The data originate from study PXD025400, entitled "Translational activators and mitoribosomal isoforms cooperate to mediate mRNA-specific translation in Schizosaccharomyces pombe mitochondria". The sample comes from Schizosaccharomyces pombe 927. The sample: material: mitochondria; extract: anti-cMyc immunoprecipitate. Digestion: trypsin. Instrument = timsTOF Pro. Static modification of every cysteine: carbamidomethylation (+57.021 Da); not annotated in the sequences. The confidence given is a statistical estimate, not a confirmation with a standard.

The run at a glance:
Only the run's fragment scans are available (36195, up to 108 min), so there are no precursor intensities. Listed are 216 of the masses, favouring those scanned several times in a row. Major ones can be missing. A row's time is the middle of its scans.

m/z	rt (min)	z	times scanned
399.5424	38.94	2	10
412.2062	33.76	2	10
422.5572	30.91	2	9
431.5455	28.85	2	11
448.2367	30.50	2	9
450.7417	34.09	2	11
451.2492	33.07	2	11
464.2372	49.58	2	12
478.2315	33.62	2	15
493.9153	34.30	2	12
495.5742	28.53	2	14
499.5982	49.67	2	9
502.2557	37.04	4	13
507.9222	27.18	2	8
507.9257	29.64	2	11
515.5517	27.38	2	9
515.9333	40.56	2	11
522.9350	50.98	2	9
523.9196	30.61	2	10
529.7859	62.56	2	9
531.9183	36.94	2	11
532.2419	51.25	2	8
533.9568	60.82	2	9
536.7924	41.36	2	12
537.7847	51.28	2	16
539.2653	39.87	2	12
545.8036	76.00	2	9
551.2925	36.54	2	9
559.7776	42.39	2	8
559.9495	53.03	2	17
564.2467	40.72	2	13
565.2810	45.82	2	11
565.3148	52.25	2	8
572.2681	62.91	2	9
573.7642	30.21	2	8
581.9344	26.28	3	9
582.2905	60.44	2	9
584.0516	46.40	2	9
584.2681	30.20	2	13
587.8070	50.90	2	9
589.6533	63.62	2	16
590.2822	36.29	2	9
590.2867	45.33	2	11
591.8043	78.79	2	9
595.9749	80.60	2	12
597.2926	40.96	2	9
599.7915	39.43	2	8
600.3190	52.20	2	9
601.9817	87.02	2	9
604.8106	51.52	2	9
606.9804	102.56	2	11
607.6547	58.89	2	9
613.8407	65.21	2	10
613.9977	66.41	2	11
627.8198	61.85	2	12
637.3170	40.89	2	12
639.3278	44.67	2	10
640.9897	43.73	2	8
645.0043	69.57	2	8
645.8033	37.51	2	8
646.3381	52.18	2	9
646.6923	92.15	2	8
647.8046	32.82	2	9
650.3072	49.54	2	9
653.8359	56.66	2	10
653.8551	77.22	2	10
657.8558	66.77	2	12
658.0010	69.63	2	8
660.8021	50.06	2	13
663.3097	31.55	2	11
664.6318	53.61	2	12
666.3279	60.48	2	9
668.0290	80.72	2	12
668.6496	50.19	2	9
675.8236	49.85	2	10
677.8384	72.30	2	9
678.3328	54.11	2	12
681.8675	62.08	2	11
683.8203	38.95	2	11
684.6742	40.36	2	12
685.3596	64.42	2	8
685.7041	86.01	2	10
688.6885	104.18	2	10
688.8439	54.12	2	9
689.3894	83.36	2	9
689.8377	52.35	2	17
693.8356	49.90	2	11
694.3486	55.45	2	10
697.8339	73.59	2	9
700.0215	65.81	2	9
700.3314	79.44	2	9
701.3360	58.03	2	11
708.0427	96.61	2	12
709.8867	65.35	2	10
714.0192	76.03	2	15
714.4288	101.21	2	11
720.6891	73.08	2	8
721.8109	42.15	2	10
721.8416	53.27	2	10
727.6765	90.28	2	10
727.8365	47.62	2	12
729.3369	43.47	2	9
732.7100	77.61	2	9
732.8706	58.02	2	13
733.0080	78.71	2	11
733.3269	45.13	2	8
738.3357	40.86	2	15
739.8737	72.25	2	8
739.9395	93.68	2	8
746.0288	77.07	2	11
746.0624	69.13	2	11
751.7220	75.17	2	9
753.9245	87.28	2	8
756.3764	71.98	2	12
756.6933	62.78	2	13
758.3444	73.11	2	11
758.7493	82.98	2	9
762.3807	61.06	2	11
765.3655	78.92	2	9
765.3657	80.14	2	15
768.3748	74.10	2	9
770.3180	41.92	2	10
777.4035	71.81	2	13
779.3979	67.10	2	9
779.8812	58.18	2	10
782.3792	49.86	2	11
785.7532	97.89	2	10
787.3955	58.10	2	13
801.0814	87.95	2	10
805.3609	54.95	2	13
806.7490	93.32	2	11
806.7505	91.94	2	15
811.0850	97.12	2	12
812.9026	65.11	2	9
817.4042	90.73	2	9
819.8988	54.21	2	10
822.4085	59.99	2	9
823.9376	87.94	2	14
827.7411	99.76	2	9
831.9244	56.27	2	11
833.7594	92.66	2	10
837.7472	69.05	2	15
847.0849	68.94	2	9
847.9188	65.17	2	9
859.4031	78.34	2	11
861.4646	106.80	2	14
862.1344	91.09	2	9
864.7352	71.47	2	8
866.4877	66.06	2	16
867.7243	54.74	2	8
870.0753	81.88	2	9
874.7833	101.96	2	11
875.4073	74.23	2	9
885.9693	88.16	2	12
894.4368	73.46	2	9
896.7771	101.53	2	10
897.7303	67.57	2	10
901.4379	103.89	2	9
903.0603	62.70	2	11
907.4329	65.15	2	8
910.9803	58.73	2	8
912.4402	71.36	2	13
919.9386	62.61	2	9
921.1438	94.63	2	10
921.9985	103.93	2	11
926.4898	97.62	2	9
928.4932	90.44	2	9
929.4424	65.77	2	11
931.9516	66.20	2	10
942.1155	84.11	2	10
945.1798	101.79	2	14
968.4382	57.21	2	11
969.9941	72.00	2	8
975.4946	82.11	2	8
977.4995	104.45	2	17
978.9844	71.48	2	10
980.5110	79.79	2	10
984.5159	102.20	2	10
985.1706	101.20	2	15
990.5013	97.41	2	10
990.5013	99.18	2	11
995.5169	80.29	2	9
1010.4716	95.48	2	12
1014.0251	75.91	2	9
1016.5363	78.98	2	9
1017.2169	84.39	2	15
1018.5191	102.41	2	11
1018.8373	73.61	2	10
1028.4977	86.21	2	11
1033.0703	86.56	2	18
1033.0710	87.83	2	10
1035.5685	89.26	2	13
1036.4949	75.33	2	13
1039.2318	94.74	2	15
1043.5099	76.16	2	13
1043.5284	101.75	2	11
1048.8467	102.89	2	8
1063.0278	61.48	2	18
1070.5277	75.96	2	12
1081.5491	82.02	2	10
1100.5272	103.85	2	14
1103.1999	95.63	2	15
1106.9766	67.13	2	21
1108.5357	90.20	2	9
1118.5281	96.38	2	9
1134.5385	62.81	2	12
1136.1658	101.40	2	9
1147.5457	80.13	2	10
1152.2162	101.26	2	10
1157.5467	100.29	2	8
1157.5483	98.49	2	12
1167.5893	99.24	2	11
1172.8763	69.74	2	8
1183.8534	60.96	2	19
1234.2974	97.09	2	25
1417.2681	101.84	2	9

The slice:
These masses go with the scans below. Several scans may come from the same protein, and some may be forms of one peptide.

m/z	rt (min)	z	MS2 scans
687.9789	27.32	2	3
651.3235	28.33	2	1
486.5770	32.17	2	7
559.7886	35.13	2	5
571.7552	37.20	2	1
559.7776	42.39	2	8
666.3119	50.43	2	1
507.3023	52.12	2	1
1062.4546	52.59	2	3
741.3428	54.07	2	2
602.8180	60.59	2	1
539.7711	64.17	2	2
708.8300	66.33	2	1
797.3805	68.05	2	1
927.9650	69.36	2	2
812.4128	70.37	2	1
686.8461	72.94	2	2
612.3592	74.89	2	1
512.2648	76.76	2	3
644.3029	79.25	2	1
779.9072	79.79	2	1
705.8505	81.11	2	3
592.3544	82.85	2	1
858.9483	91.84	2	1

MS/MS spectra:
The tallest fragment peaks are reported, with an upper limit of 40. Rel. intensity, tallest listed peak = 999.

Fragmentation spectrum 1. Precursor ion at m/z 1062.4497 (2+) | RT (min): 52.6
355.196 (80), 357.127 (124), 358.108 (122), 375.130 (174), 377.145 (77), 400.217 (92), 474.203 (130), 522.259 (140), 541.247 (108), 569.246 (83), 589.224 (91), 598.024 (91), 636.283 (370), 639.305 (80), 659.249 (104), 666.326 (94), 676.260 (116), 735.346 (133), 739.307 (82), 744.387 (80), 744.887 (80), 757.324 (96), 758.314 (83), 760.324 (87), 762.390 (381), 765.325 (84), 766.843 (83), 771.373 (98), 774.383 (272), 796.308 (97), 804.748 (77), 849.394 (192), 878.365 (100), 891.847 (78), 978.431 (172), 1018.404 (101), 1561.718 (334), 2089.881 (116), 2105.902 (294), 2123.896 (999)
Peak identities: 636.283 = y6, 735.346 = y7, 849.394 = y8, 978.431 = y9, 375.130 = b3, 474.203 = b4, 589.224 = b5, 676.260 = b6, 357.127 = b3-H2O, 358.108 = b3-NH3, 757.324 = b7-H2O, 758.314 = b7-NH3, 2123.896 = precursor
Peptide call: DMQVDSVNQEENVDSGETK (prob. 0.90)

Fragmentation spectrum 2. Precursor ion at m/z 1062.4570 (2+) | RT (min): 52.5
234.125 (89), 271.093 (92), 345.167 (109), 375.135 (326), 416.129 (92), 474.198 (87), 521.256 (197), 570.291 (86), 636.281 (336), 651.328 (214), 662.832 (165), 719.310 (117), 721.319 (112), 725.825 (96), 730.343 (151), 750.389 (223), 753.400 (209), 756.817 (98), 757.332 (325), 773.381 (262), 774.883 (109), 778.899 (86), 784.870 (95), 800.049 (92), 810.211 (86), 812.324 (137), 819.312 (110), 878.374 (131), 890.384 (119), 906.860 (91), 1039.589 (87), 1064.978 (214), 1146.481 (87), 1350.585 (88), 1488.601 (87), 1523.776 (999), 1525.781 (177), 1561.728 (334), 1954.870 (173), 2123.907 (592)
The same precursor as scan 1 and at about the same time. Recurring here: that scan's b3, b4 and y6.
Peak identities: 521.256 = y5, 636.281 = y6, 375.135 = b3, 474.198 = b4, 1146.481 = b10, 1488.601 = b13, 757.332 = b7-H2O, 2123.907 = precursor
Peptide call: DMQVDSVNQEENVDSGETK (prob. 0.90)

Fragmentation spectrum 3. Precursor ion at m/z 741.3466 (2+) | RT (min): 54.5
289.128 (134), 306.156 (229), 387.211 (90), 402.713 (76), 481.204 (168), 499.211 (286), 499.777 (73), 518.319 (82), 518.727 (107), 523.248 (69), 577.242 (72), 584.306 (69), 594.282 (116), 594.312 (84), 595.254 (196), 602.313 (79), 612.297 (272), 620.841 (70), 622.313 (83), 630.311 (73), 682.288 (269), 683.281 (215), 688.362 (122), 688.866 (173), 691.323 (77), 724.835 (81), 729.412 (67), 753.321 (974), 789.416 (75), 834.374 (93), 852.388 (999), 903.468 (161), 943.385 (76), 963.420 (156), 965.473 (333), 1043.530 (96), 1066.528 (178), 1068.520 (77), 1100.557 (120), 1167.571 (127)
Peak identities: 306.156 = y2, 595.254 = y5, 682.288 = y6, 753.321 = y7, 852.388 = y8, 965.473 = y9, 1066.528 = y10, 1167.571 = y11, 630.311 = b6, 577.242 = y5-H2O, 834.374 = y8-H2O, 499.211 = b5-H2O, 612.297 = b6-H2O, 602.313 = a6
Peptide call: DAQTTLVASSSDMR (prob. 0.99)

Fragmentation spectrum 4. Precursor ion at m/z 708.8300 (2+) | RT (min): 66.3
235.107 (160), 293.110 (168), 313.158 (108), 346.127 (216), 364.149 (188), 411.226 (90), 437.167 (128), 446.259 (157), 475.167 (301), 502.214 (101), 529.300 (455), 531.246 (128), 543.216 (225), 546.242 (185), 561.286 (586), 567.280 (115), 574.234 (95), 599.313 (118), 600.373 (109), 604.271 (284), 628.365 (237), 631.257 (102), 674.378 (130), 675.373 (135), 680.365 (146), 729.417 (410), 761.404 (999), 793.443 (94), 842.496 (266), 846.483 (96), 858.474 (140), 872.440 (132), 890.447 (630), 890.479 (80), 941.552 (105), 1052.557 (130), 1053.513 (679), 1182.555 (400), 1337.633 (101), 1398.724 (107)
Peak identities: 446.259 = y4, 561.286 = y5, 674.378 = y6, 761.404 = y7, 890.447 = y8, 1053.513 = y9, 1182.555 = y10, 235.107 = b2, 364.149 = b3, 872.440 = y8-H2O
Peptide call: AYEYESIDDALK (prob. 0.99)
Likely interfering peptide: TVYTASIIAADYK, charge 2, m/z 708.37; its peaks: 567.280 = y5, 680.365 = y6, 793.443 = y7, 1052.557 = y10

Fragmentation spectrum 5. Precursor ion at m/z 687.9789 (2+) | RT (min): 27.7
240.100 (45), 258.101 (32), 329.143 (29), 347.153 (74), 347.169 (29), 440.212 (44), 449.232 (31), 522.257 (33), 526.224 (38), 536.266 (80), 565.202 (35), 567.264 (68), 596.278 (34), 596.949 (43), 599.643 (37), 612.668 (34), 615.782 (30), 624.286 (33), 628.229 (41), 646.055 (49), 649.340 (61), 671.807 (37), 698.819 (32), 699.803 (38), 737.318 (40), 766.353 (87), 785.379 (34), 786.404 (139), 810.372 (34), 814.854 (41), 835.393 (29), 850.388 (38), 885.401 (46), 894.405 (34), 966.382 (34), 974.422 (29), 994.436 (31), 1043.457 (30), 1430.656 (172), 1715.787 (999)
Peak identities: none made
Peptide call: unknown

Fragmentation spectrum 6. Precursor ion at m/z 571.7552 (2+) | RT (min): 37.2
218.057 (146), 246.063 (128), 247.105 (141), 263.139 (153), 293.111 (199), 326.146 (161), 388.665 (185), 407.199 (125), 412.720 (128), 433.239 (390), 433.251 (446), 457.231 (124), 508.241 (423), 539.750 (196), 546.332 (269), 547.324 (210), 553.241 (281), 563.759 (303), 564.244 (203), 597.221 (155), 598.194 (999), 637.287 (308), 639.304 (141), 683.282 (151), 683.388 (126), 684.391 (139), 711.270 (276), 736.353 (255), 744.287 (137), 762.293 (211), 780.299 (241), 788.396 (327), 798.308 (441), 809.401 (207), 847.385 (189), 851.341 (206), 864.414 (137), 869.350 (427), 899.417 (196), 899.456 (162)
Peak identities: 407.199 = y3, 508.241 = y4, 637.287 = y5, 736.353 = y6, 864.414 = y7, 847.385 = y7-NH3
Peptide call: YDQVETMEK (prob. 0.90)

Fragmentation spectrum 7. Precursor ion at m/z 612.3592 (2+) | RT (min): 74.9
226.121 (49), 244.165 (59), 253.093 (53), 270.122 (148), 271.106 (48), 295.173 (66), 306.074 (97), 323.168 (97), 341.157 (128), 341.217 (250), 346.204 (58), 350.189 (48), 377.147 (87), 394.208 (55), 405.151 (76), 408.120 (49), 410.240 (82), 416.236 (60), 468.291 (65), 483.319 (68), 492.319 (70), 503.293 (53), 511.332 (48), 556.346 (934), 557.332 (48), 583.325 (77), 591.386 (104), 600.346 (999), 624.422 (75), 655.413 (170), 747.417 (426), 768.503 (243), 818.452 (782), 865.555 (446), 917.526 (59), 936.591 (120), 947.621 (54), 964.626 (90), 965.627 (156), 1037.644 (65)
Peak identities: 346.204 = y3, 556.346 = y5, 655.413 = y6, 768.503 = y7, 865.555 = y8, 936.591 = y9, 1037.644 = y10, 270.122 = b2-H2O, 341.157 = b3-H2O, 747.417 = b7-H2O, 410.240 = int. PLAQ, 591.386 = int. PLVPLA
Peptide call: WTAPLVPLAQK (prob. 0.99)

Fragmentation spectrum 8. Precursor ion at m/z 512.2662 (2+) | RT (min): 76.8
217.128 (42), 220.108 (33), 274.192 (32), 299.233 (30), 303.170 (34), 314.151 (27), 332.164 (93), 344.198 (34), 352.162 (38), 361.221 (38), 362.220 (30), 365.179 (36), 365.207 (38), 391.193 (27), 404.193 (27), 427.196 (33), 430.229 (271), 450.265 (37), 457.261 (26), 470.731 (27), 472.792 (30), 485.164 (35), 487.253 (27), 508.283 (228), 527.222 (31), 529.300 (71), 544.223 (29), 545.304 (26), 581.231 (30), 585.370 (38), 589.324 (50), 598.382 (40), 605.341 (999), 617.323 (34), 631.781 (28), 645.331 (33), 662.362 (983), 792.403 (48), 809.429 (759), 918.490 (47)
Peak identities: 274.192 = y2, 361.221 = y3, 508.283 = y4, 605.341 = y5, 303.170 = y5^2, 662.362 = y6, 809.429 = y7, 344.198 = y3-NH3, 645.331 = y6-NH3, 792.403 = y7-NH3
Peptide call: DVFGPFSVR (prob. 0.99)

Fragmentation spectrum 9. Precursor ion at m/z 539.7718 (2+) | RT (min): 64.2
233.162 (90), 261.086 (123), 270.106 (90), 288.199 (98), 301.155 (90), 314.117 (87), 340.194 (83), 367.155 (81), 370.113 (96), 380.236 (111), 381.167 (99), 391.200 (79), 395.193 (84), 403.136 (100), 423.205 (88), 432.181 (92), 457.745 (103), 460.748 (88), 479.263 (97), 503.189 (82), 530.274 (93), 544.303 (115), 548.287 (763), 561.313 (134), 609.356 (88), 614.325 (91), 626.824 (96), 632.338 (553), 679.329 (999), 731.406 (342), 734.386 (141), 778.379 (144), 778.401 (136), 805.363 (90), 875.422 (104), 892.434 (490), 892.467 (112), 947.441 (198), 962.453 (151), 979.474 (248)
Peak identities: 288.199 = y2, 548.287 = y4, 679.329 = y5, 778.401 = y6, 892.434 = y7, 979.474 = y8, 301.155 = b3, 530.274 = y4-H2O, 875.422 = y7-NH3, 962.453 = y8-NH3
Peptide call: VSNVMEMIR (prob. 0.99)

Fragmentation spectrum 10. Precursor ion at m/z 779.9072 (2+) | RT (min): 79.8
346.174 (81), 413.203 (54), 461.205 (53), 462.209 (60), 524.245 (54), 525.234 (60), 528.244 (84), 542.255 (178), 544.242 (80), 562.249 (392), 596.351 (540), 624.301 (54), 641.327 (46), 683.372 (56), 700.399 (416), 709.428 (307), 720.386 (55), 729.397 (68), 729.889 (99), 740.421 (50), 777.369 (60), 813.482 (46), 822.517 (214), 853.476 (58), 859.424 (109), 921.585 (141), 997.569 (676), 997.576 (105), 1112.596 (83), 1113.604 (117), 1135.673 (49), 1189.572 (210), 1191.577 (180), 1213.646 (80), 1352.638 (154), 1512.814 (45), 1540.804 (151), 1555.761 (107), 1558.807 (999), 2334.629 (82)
Peak identities: 700.399 = y6, 813.482 = y7, 997.569 = y9, 1112.596 = y10, 1213.646 = y11, 729.397 = y13^2, 346.174 = b3, 562.249 = b5, 859.424 = b8, 683.372 = y6-NH3, 720.386 = y13-H2O^2, 544.242 = b5-H2O, 1558.807 = precursor, 413.203 = int. DPSI, 461.205 = int. PFTD
Peptide call: TPFTDPSIPSLVER (prob. 0.90)

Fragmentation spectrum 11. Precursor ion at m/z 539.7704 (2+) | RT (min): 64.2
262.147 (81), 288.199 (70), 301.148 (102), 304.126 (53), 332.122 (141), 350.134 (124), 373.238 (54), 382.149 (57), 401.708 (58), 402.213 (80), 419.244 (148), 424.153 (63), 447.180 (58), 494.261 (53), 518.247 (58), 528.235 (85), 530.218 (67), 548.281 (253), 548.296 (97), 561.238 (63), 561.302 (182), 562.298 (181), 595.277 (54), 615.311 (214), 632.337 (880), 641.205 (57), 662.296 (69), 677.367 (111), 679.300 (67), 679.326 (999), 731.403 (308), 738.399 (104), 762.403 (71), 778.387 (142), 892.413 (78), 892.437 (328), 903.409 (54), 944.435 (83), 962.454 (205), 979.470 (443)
The same precursor as scan 9 and at about the same time. Recurring here: that scan's b3, y2, y4, y5, y6, y7 and y8.
Peak identities: 288.199 = y2, 419.244 = y3, 548.281 = y4, 679.326 = y5, 778.387 = y6, 892.437 = y7, 979.470 = y8, 301.148 = b3, 402.213 = y3-NH3, 662.296 = y5-NH3, 962.454 = y8-NH3
Peptide call: VSNVMEMIR (prob. 0.99)

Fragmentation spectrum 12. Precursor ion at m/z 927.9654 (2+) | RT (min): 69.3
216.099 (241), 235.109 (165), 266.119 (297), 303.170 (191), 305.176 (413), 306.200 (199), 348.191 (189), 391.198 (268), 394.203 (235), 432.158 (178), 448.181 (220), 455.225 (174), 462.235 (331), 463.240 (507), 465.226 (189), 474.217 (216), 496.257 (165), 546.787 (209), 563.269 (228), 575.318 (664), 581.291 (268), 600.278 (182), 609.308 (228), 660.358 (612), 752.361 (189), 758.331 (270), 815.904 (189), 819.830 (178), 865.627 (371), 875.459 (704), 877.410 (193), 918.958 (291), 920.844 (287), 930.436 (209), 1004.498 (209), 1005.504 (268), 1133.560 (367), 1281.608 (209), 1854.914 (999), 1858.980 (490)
Peak identities: 875.459 = y9, 1004.498 = y10, 391.198 = b3, 462.235 = b4, 575.318 = b5, 918.958 = precursor-H2O^2, 1854.914 = precursor, 348.191 = int. YAL
Peptide call: VQYALFEESQGNIASAK (prob. 0.90)

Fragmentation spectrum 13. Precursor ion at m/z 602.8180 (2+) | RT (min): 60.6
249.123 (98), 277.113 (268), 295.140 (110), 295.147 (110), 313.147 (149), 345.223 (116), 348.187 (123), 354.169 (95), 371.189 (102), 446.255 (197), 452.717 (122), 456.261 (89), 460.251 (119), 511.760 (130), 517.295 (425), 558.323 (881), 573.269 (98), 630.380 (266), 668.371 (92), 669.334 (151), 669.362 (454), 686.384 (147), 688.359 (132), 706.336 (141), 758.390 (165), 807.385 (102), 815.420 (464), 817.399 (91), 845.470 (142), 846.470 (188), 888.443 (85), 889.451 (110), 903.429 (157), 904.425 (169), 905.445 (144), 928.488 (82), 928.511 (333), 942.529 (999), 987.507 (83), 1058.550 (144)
Peak identities: 348.187 = y3, 558.323 = y5, 686.384 = y6, 815.420 = y7, 928.511 = y8, 277.113 = b2, 668.371 = y6-H2O, 669.362 = y6-NH3, 249.123 = a2, 371.189 = int. LEQ
Peptide call: FELEQPLNSK (prob. 0.99)

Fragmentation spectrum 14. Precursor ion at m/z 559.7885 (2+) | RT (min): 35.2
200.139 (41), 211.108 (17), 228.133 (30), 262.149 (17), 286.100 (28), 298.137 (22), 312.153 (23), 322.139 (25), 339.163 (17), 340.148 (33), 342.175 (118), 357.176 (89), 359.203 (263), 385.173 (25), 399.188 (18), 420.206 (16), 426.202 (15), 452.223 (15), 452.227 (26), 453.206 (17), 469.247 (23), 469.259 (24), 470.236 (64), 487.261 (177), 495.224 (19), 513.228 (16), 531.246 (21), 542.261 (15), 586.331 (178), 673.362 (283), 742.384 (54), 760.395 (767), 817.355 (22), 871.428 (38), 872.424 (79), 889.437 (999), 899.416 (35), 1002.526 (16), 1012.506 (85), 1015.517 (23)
Peak identities: none made
Peptide call: unidentified

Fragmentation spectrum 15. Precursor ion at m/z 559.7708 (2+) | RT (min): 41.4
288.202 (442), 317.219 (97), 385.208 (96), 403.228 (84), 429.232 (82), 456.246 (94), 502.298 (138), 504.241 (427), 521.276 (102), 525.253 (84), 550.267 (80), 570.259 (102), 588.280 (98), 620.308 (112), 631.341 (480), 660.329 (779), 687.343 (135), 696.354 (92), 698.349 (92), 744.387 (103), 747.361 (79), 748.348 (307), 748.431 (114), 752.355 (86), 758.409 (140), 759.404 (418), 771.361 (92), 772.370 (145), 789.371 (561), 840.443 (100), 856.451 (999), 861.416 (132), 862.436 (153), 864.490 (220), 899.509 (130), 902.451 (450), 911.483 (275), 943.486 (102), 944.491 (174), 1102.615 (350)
Peak identities: 504.241 = y4, 660.329 = y6, 789.371 = y7, 902.451 = y8, 771.361 = y7-H2O
Peptide call: SELEGVEEAR (prob. 0.90)

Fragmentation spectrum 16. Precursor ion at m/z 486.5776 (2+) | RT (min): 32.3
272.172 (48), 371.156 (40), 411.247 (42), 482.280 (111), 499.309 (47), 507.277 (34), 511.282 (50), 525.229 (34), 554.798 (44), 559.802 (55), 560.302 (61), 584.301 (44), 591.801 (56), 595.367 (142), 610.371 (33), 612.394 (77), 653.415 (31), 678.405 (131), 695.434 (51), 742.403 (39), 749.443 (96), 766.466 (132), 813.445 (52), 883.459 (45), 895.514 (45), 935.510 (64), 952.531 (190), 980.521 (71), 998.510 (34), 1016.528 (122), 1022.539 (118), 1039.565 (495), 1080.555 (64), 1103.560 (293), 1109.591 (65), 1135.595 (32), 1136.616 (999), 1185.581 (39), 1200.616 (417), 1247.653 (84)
Peak identities: none made
Peptide call: no confident match

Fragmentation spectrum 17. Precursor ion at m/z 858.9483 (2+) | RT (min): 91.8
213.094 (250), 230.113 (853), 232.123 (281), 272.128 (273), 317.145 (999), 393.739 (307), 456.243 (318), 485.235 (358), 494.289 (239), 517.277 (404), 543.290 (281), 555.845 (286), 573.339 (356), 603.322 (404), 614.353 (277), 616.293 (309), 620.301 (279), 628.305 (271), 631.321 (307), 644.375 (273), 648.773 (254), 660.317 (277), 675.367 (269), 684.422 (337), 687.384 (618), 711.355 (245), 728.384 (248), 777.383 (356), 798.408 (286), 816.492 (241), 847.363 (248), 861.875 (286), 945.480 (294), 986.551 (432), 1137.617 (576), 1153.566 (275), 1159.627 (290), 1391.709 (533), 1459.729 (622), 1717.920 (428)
Peak identities: none made
Peptide call: not identified

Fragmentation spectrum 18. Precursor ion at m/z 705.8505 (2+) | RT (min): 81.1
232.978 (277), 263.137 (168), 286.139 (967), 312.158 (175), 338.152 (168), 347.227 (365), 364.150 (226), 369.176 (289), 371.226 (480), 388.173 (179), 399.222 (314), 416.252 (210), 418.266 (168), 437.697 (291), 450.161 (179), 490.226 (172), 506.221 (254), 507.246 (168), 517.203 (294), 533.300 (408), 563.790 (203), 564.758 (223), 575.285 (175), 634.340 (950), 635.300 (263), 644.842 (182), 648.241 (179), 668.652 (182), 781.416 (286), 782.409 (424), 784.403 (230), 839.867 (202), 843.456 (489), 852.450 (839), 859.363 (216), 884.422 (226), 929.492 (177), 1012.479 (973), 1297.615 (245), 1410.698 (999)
Peak identities: 347.227 = y3, 418.266 = y4, 533.300 = y5, 634.340 = y6, 781.416 = y7, 852.450 = y8, 1012.479 = y9, 1297.615 = y12, 286.139 = b3, 399.222 = b4, 371.226 = a4, 1410.698 = precursor, 364.150 = int. FTD
Peptide call: IGDLCAFTDALSK (prob. 0.99)

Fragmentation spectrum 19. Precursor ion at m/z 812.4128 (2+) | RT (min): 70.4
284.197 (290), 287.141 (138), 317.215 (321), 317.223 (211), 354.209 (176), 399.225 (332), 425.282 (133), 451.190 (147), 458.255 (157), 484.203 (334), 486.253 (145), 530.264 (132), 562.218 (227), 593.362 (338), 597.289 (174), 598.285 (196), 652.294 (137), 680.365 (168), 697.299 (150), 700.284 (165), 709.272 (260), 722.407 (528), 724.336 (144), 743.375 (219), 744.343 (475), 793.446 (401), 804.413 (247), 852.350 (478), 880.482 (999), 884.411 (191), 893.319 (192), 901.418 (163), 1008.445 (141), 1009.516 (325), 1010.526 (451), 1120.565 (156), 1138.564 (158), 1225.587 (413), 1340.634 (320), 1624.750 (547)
Peak identities: 317.215 = y3, 593.362 = y5, 722.407 = y6, 793.446 = y7, 880.482 = y8, 1009.516 = y9, 1138.564 = y10, 1225.587 = y11, 1340.634 = y12, 284.197 = b3, 399.225 = b4, 486.253 = b5, 744.343 = b7, 1120.565 = y10-H2O, 597.289 = b6-H2O, 884.411 = b9-H2O
Peptide call: LGLDSEESAEYIVAK (prob. 0.99)

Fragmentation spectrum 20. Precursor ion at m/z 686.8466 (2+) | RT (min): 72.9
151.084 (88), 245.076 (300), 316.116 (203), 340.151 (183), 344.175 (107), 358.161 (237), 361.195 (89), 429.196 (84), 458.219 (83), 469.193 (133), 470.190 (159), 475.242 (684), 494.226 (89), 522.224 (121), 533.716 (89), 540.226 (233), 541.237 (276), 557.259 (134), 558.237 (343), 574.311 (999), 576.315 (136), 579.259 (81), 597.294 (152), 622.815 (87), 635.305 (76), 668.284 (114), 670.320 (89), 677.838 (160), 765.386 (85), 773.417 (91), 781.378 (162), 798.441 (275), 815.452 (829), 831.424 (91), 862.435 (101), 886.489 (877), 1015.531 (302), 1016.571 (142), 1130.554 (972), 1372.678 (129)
Peak identities: 361.195 = y2, 475.242 = y3, 574.311 = y4, 815.452 = y6, 886.489 = y7, 1015.531 = y8, 1130.554 = y9, 358.161 = b3, 558.237 = b5, 344.175 = y2-NH3, 458.219 = y3-NH3, 340.151 = b3-H2O, 469.193 = b4-H2O, 540.226 = b5-H2O, 668.284 = b6-H2O, 781.378 = b7-H2O, 677.838 = precursor-H2O^2, 1372.678 = precursor, 245.076 = int. DE, 316.116 = int. DEA, 429.196 = int. LDEA
Peptide call: ELDEAQLVNWR (prob. 0.99)

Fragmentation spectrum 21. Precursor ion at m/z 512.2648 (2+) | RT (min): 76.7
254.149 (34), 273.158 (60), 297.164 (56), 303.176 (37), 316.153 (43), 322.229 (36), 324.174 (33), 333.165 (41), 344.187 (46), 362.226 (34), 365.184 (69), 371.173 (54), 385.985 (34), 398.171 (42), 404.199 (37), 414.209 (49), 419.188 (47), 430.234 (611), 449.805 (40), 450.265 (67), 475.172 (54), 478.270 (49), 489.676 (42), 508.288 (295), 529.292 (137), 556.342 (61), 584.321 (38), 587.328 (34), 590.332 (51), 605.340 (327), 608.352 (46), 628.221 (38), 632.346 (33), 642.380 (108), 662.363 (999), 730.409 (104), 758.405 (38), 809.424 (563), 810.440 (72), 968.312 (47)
Same precursor as scan 8 and at about the same time. Shared peaks include that scan's y4, y5, y5^2, y6 and y7.
Peak identities: 508.288 = y4, 605.340 = y5, 303.176 = y5^2, 662.363 = y6, 809.424 = y7, 419.188 = b4, 344.187 = y3-NH3, 587.328 = y5-H2O
Peptide call: DVFGPFSVR (prob. 0.99)

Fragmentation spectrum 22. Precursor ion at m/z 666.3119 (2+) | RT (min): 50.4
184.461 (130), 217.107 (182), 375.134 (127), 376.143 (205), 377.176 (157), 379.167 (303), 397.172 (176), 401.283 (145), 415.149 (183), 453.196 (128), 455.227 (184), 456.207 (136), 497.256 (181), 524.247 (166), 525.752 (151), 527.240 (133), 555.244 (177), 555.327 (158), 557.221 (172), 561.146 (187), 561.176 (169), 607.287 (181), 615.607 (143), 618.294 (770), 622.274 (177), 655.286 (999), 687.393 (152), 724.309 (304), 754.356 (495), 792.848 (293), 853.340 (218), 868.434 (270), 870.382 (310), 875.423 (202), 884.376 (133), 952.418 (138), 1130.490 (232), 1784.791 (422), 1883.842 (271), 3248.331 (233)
Peak identities: none made
Peptide call: unknown

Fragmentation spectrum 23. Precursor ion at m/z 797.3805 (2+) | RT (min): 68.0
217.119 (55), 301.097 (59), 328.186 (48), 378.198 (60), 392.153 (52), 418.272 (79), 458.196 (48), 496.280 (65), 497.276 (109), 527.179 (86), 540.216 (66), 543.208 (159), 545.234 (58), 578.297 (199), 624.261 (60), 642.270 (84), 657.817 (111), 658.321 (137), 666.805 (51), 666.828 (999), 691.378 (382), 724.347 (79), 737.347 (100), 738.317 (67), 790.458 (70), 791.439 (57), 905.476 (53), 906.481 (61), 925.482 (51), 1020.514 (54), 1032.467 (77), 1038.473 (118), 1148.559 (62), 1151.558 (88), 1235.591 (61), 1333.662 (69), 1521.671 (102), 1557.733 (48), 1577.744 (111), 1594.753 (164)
Peak identities: 418.272 = y4, 578.297 = y5, 691.378 = y6, 790.458 = y7, 905.476 = y8, 1148.559 = y10, 1235.591 = y11, 666.828 = y12^2, 657.817 = y12-H2O^2, 658.321 = y12-NH3^2, 328.186 = int. DVL, 543.208 = int. PSEND, 642.270 = int. PSENDV, 906.481 = y8+i
Peptide call: FNPSENDVLCASLK (prob. 0.99)

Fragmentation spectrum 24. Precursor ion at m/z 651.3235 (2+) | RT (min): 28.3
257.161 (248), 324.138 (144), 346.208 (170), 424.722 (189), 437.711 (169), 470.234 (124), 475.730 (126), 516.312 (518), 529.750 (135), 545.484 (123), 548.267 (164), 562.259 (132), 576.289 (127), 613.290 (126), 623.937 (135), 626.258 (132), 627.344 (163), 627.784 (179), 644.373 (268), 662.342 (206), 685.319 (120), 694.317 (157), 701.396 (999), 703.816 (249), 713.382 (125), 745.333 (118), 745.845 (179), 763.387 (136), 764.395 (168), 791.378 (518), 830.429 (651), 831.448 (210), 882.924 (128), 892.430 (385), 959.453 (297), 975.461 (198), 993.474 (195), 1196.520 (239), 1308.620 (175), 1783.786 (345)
Peak identities: none made
Peptide call: no reliable match

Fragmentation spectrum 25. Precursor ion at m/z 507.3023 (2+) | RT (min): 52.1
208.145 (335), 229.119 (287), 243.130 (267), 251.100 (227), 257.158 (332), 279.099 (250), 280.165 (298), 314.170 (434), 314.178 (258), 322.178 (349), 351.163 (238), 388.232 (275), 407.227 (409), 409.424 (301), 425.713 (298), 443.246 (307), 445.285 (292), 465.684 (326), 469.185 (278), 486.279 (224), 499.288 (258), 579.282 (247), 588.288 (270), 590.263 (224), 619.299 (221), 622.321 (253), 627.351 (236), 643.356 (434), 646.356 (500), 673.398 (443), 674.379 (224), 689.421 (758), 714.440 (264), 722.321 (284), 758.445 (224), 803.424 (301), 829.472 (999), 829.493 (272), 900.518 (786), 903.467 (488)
Peak identities: 758.445 = y6, 829.472 = y7, 900.518 = y8, 499.288 = y4-NH3, 627.351 = y5-H2O, 314.178 = y5-H2O^2, 314.170 = int. AIE
Peptide call: LAAIEQLQK (prob. 0.90)

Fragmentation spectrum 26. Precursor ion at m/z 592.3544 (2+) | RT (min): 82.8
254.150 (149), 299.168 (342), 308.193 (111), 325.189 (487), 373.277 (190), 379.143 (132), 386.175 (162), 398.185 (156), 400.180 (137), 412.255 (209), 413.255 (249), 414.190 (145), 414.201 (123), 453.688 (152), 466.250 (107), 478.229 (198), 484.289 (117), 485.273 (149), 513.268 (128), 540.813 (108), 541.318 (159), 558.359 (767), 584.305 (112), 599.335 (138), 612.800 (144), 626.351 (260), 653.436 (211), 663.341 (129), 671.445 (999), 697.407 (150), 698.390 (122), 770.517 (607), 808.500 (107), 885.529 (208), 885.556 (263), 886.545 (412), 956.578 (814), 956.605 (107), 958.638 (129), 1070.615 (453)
Peak identities: 373.277 = y3, 558.359 = y5, 671.445 = y6, 770.517 = y7, 885.529 = y8, 956.578 = y9, 1070.615 = y10, 299.168 = b3, 414.201 = b4, 513.268 = b5, 626.351 = b6, 485.273 = a5, 400.180 = int. NADV, 412.255 = int. LGQL
Peptide call: LNADVLGQLIK (prob. 0.99)

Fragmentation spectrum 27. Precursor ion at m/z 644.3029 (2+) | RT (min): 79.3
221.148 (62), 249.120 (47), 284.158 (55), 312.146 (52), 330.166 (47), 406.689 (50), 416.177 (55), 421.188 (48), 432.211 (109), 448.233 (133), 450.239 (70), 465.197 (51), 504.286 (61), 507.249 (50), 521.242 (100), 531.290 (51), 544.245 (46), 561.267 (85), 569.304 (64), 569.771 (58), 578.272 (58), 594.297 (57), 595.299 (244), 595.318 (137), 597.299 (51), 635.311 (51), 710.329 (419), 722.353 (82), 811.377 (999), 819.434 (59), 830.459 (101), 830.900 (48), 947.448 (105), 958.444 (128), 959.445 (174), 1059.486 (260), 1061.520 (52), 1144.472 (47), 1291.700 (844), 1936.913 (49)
Peak identities: 448.233 = y3, 595.299 = y4, 710.329 = y5, 811.377 = y6, 958.444 = y7, 1059.486 = y8, 330.166 = b3, 578.272 = b5, 521.242 = y8-H2O^2, 421.188 = int. FIC, 465.197 = int. DTFT
Peptide call: LDTFTDFICR (prob. 0.99)

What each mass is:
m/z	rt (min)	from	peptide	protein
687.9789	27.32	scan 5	unassigned	-
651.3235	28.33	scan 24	unassigned	-
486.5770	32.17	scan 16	unassigned	-
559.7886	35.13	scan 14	unassigned	-
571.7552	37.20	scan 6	YDQVETMEK	rot1
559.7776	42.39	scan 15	SELEGVEEAR	rpn3
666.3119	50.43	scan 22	unassigned	-
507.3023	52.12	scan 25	LAAIEQLQK	nup82
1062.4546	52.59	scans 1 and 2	DMQVDSVNQEENVDSGETK	rpn3
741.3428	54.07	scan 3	DAQTTLVASSSDMR	nup82
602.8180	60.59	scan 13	FELEQPLNSK	prp39
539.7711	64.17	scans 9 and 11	VSNVMEMIR	prp39
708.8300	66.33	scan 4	AYEYESIDDALK	rsm10
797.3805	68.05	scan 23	FNPSENDVLCASLK	rsm10
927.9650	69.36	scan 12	VQYALFEESQGNIASAK	prp39
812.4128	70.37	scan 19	LGLDSEESAEYIVAK	rpn3
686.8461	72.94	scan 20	ELDEAQLVNWR	prp39
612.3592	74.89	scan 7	WTAPLVPLAQK	rot1
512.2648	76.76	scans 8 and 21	DVFGPFSVR	prp39
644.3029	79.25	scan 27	LDTFTDFICR	rsm10
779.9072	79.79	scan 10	TPFTDPSIPSLVER	nup82
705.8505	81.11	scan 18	IGDLCAFTDALSK	rpn3
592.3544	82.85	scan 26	LNADVLGQLIK	rpn3
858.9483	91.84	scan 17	unassigned	-

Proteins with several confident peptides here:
- Scans 1, 2, 15, 18, 19 and 26: 5 peptides of Probable 26S proteasome regulatory subunit rpn3 (rpn3, O42897). These scans cover residues 7-25, 73-83, 332-344, 389-403 and 466-475 of its 497 residues.
- Scans 3, 10 and 25: 3 peptides of Nucleoporin nup82 (nup82, Q9P382). These scans cover residues 591-604 and 755-777 of its 803 residues.
- Scans 4, 23 and 27: 3 peptides of Small ribosomal subunit protein uS10m (rsm10, O60186). These scans cover residues 59-72, 81-90 and 168-179 of its 228 residues.
- Scans 6 and 7: 2 peptides of Protein rot1 (rot1, O14103). These scans cover residues 136-144 and 198-208 of its 232 residues.
- Scans 8, 9, 11, 12, 13, 20 and 21: 5 peptides of Pre-mRNA-processing factor 39 (prp39, O74970). These scans cover residues 276-286, 357-373, 472-481, 490-498 and 538-546 of its 612 residues.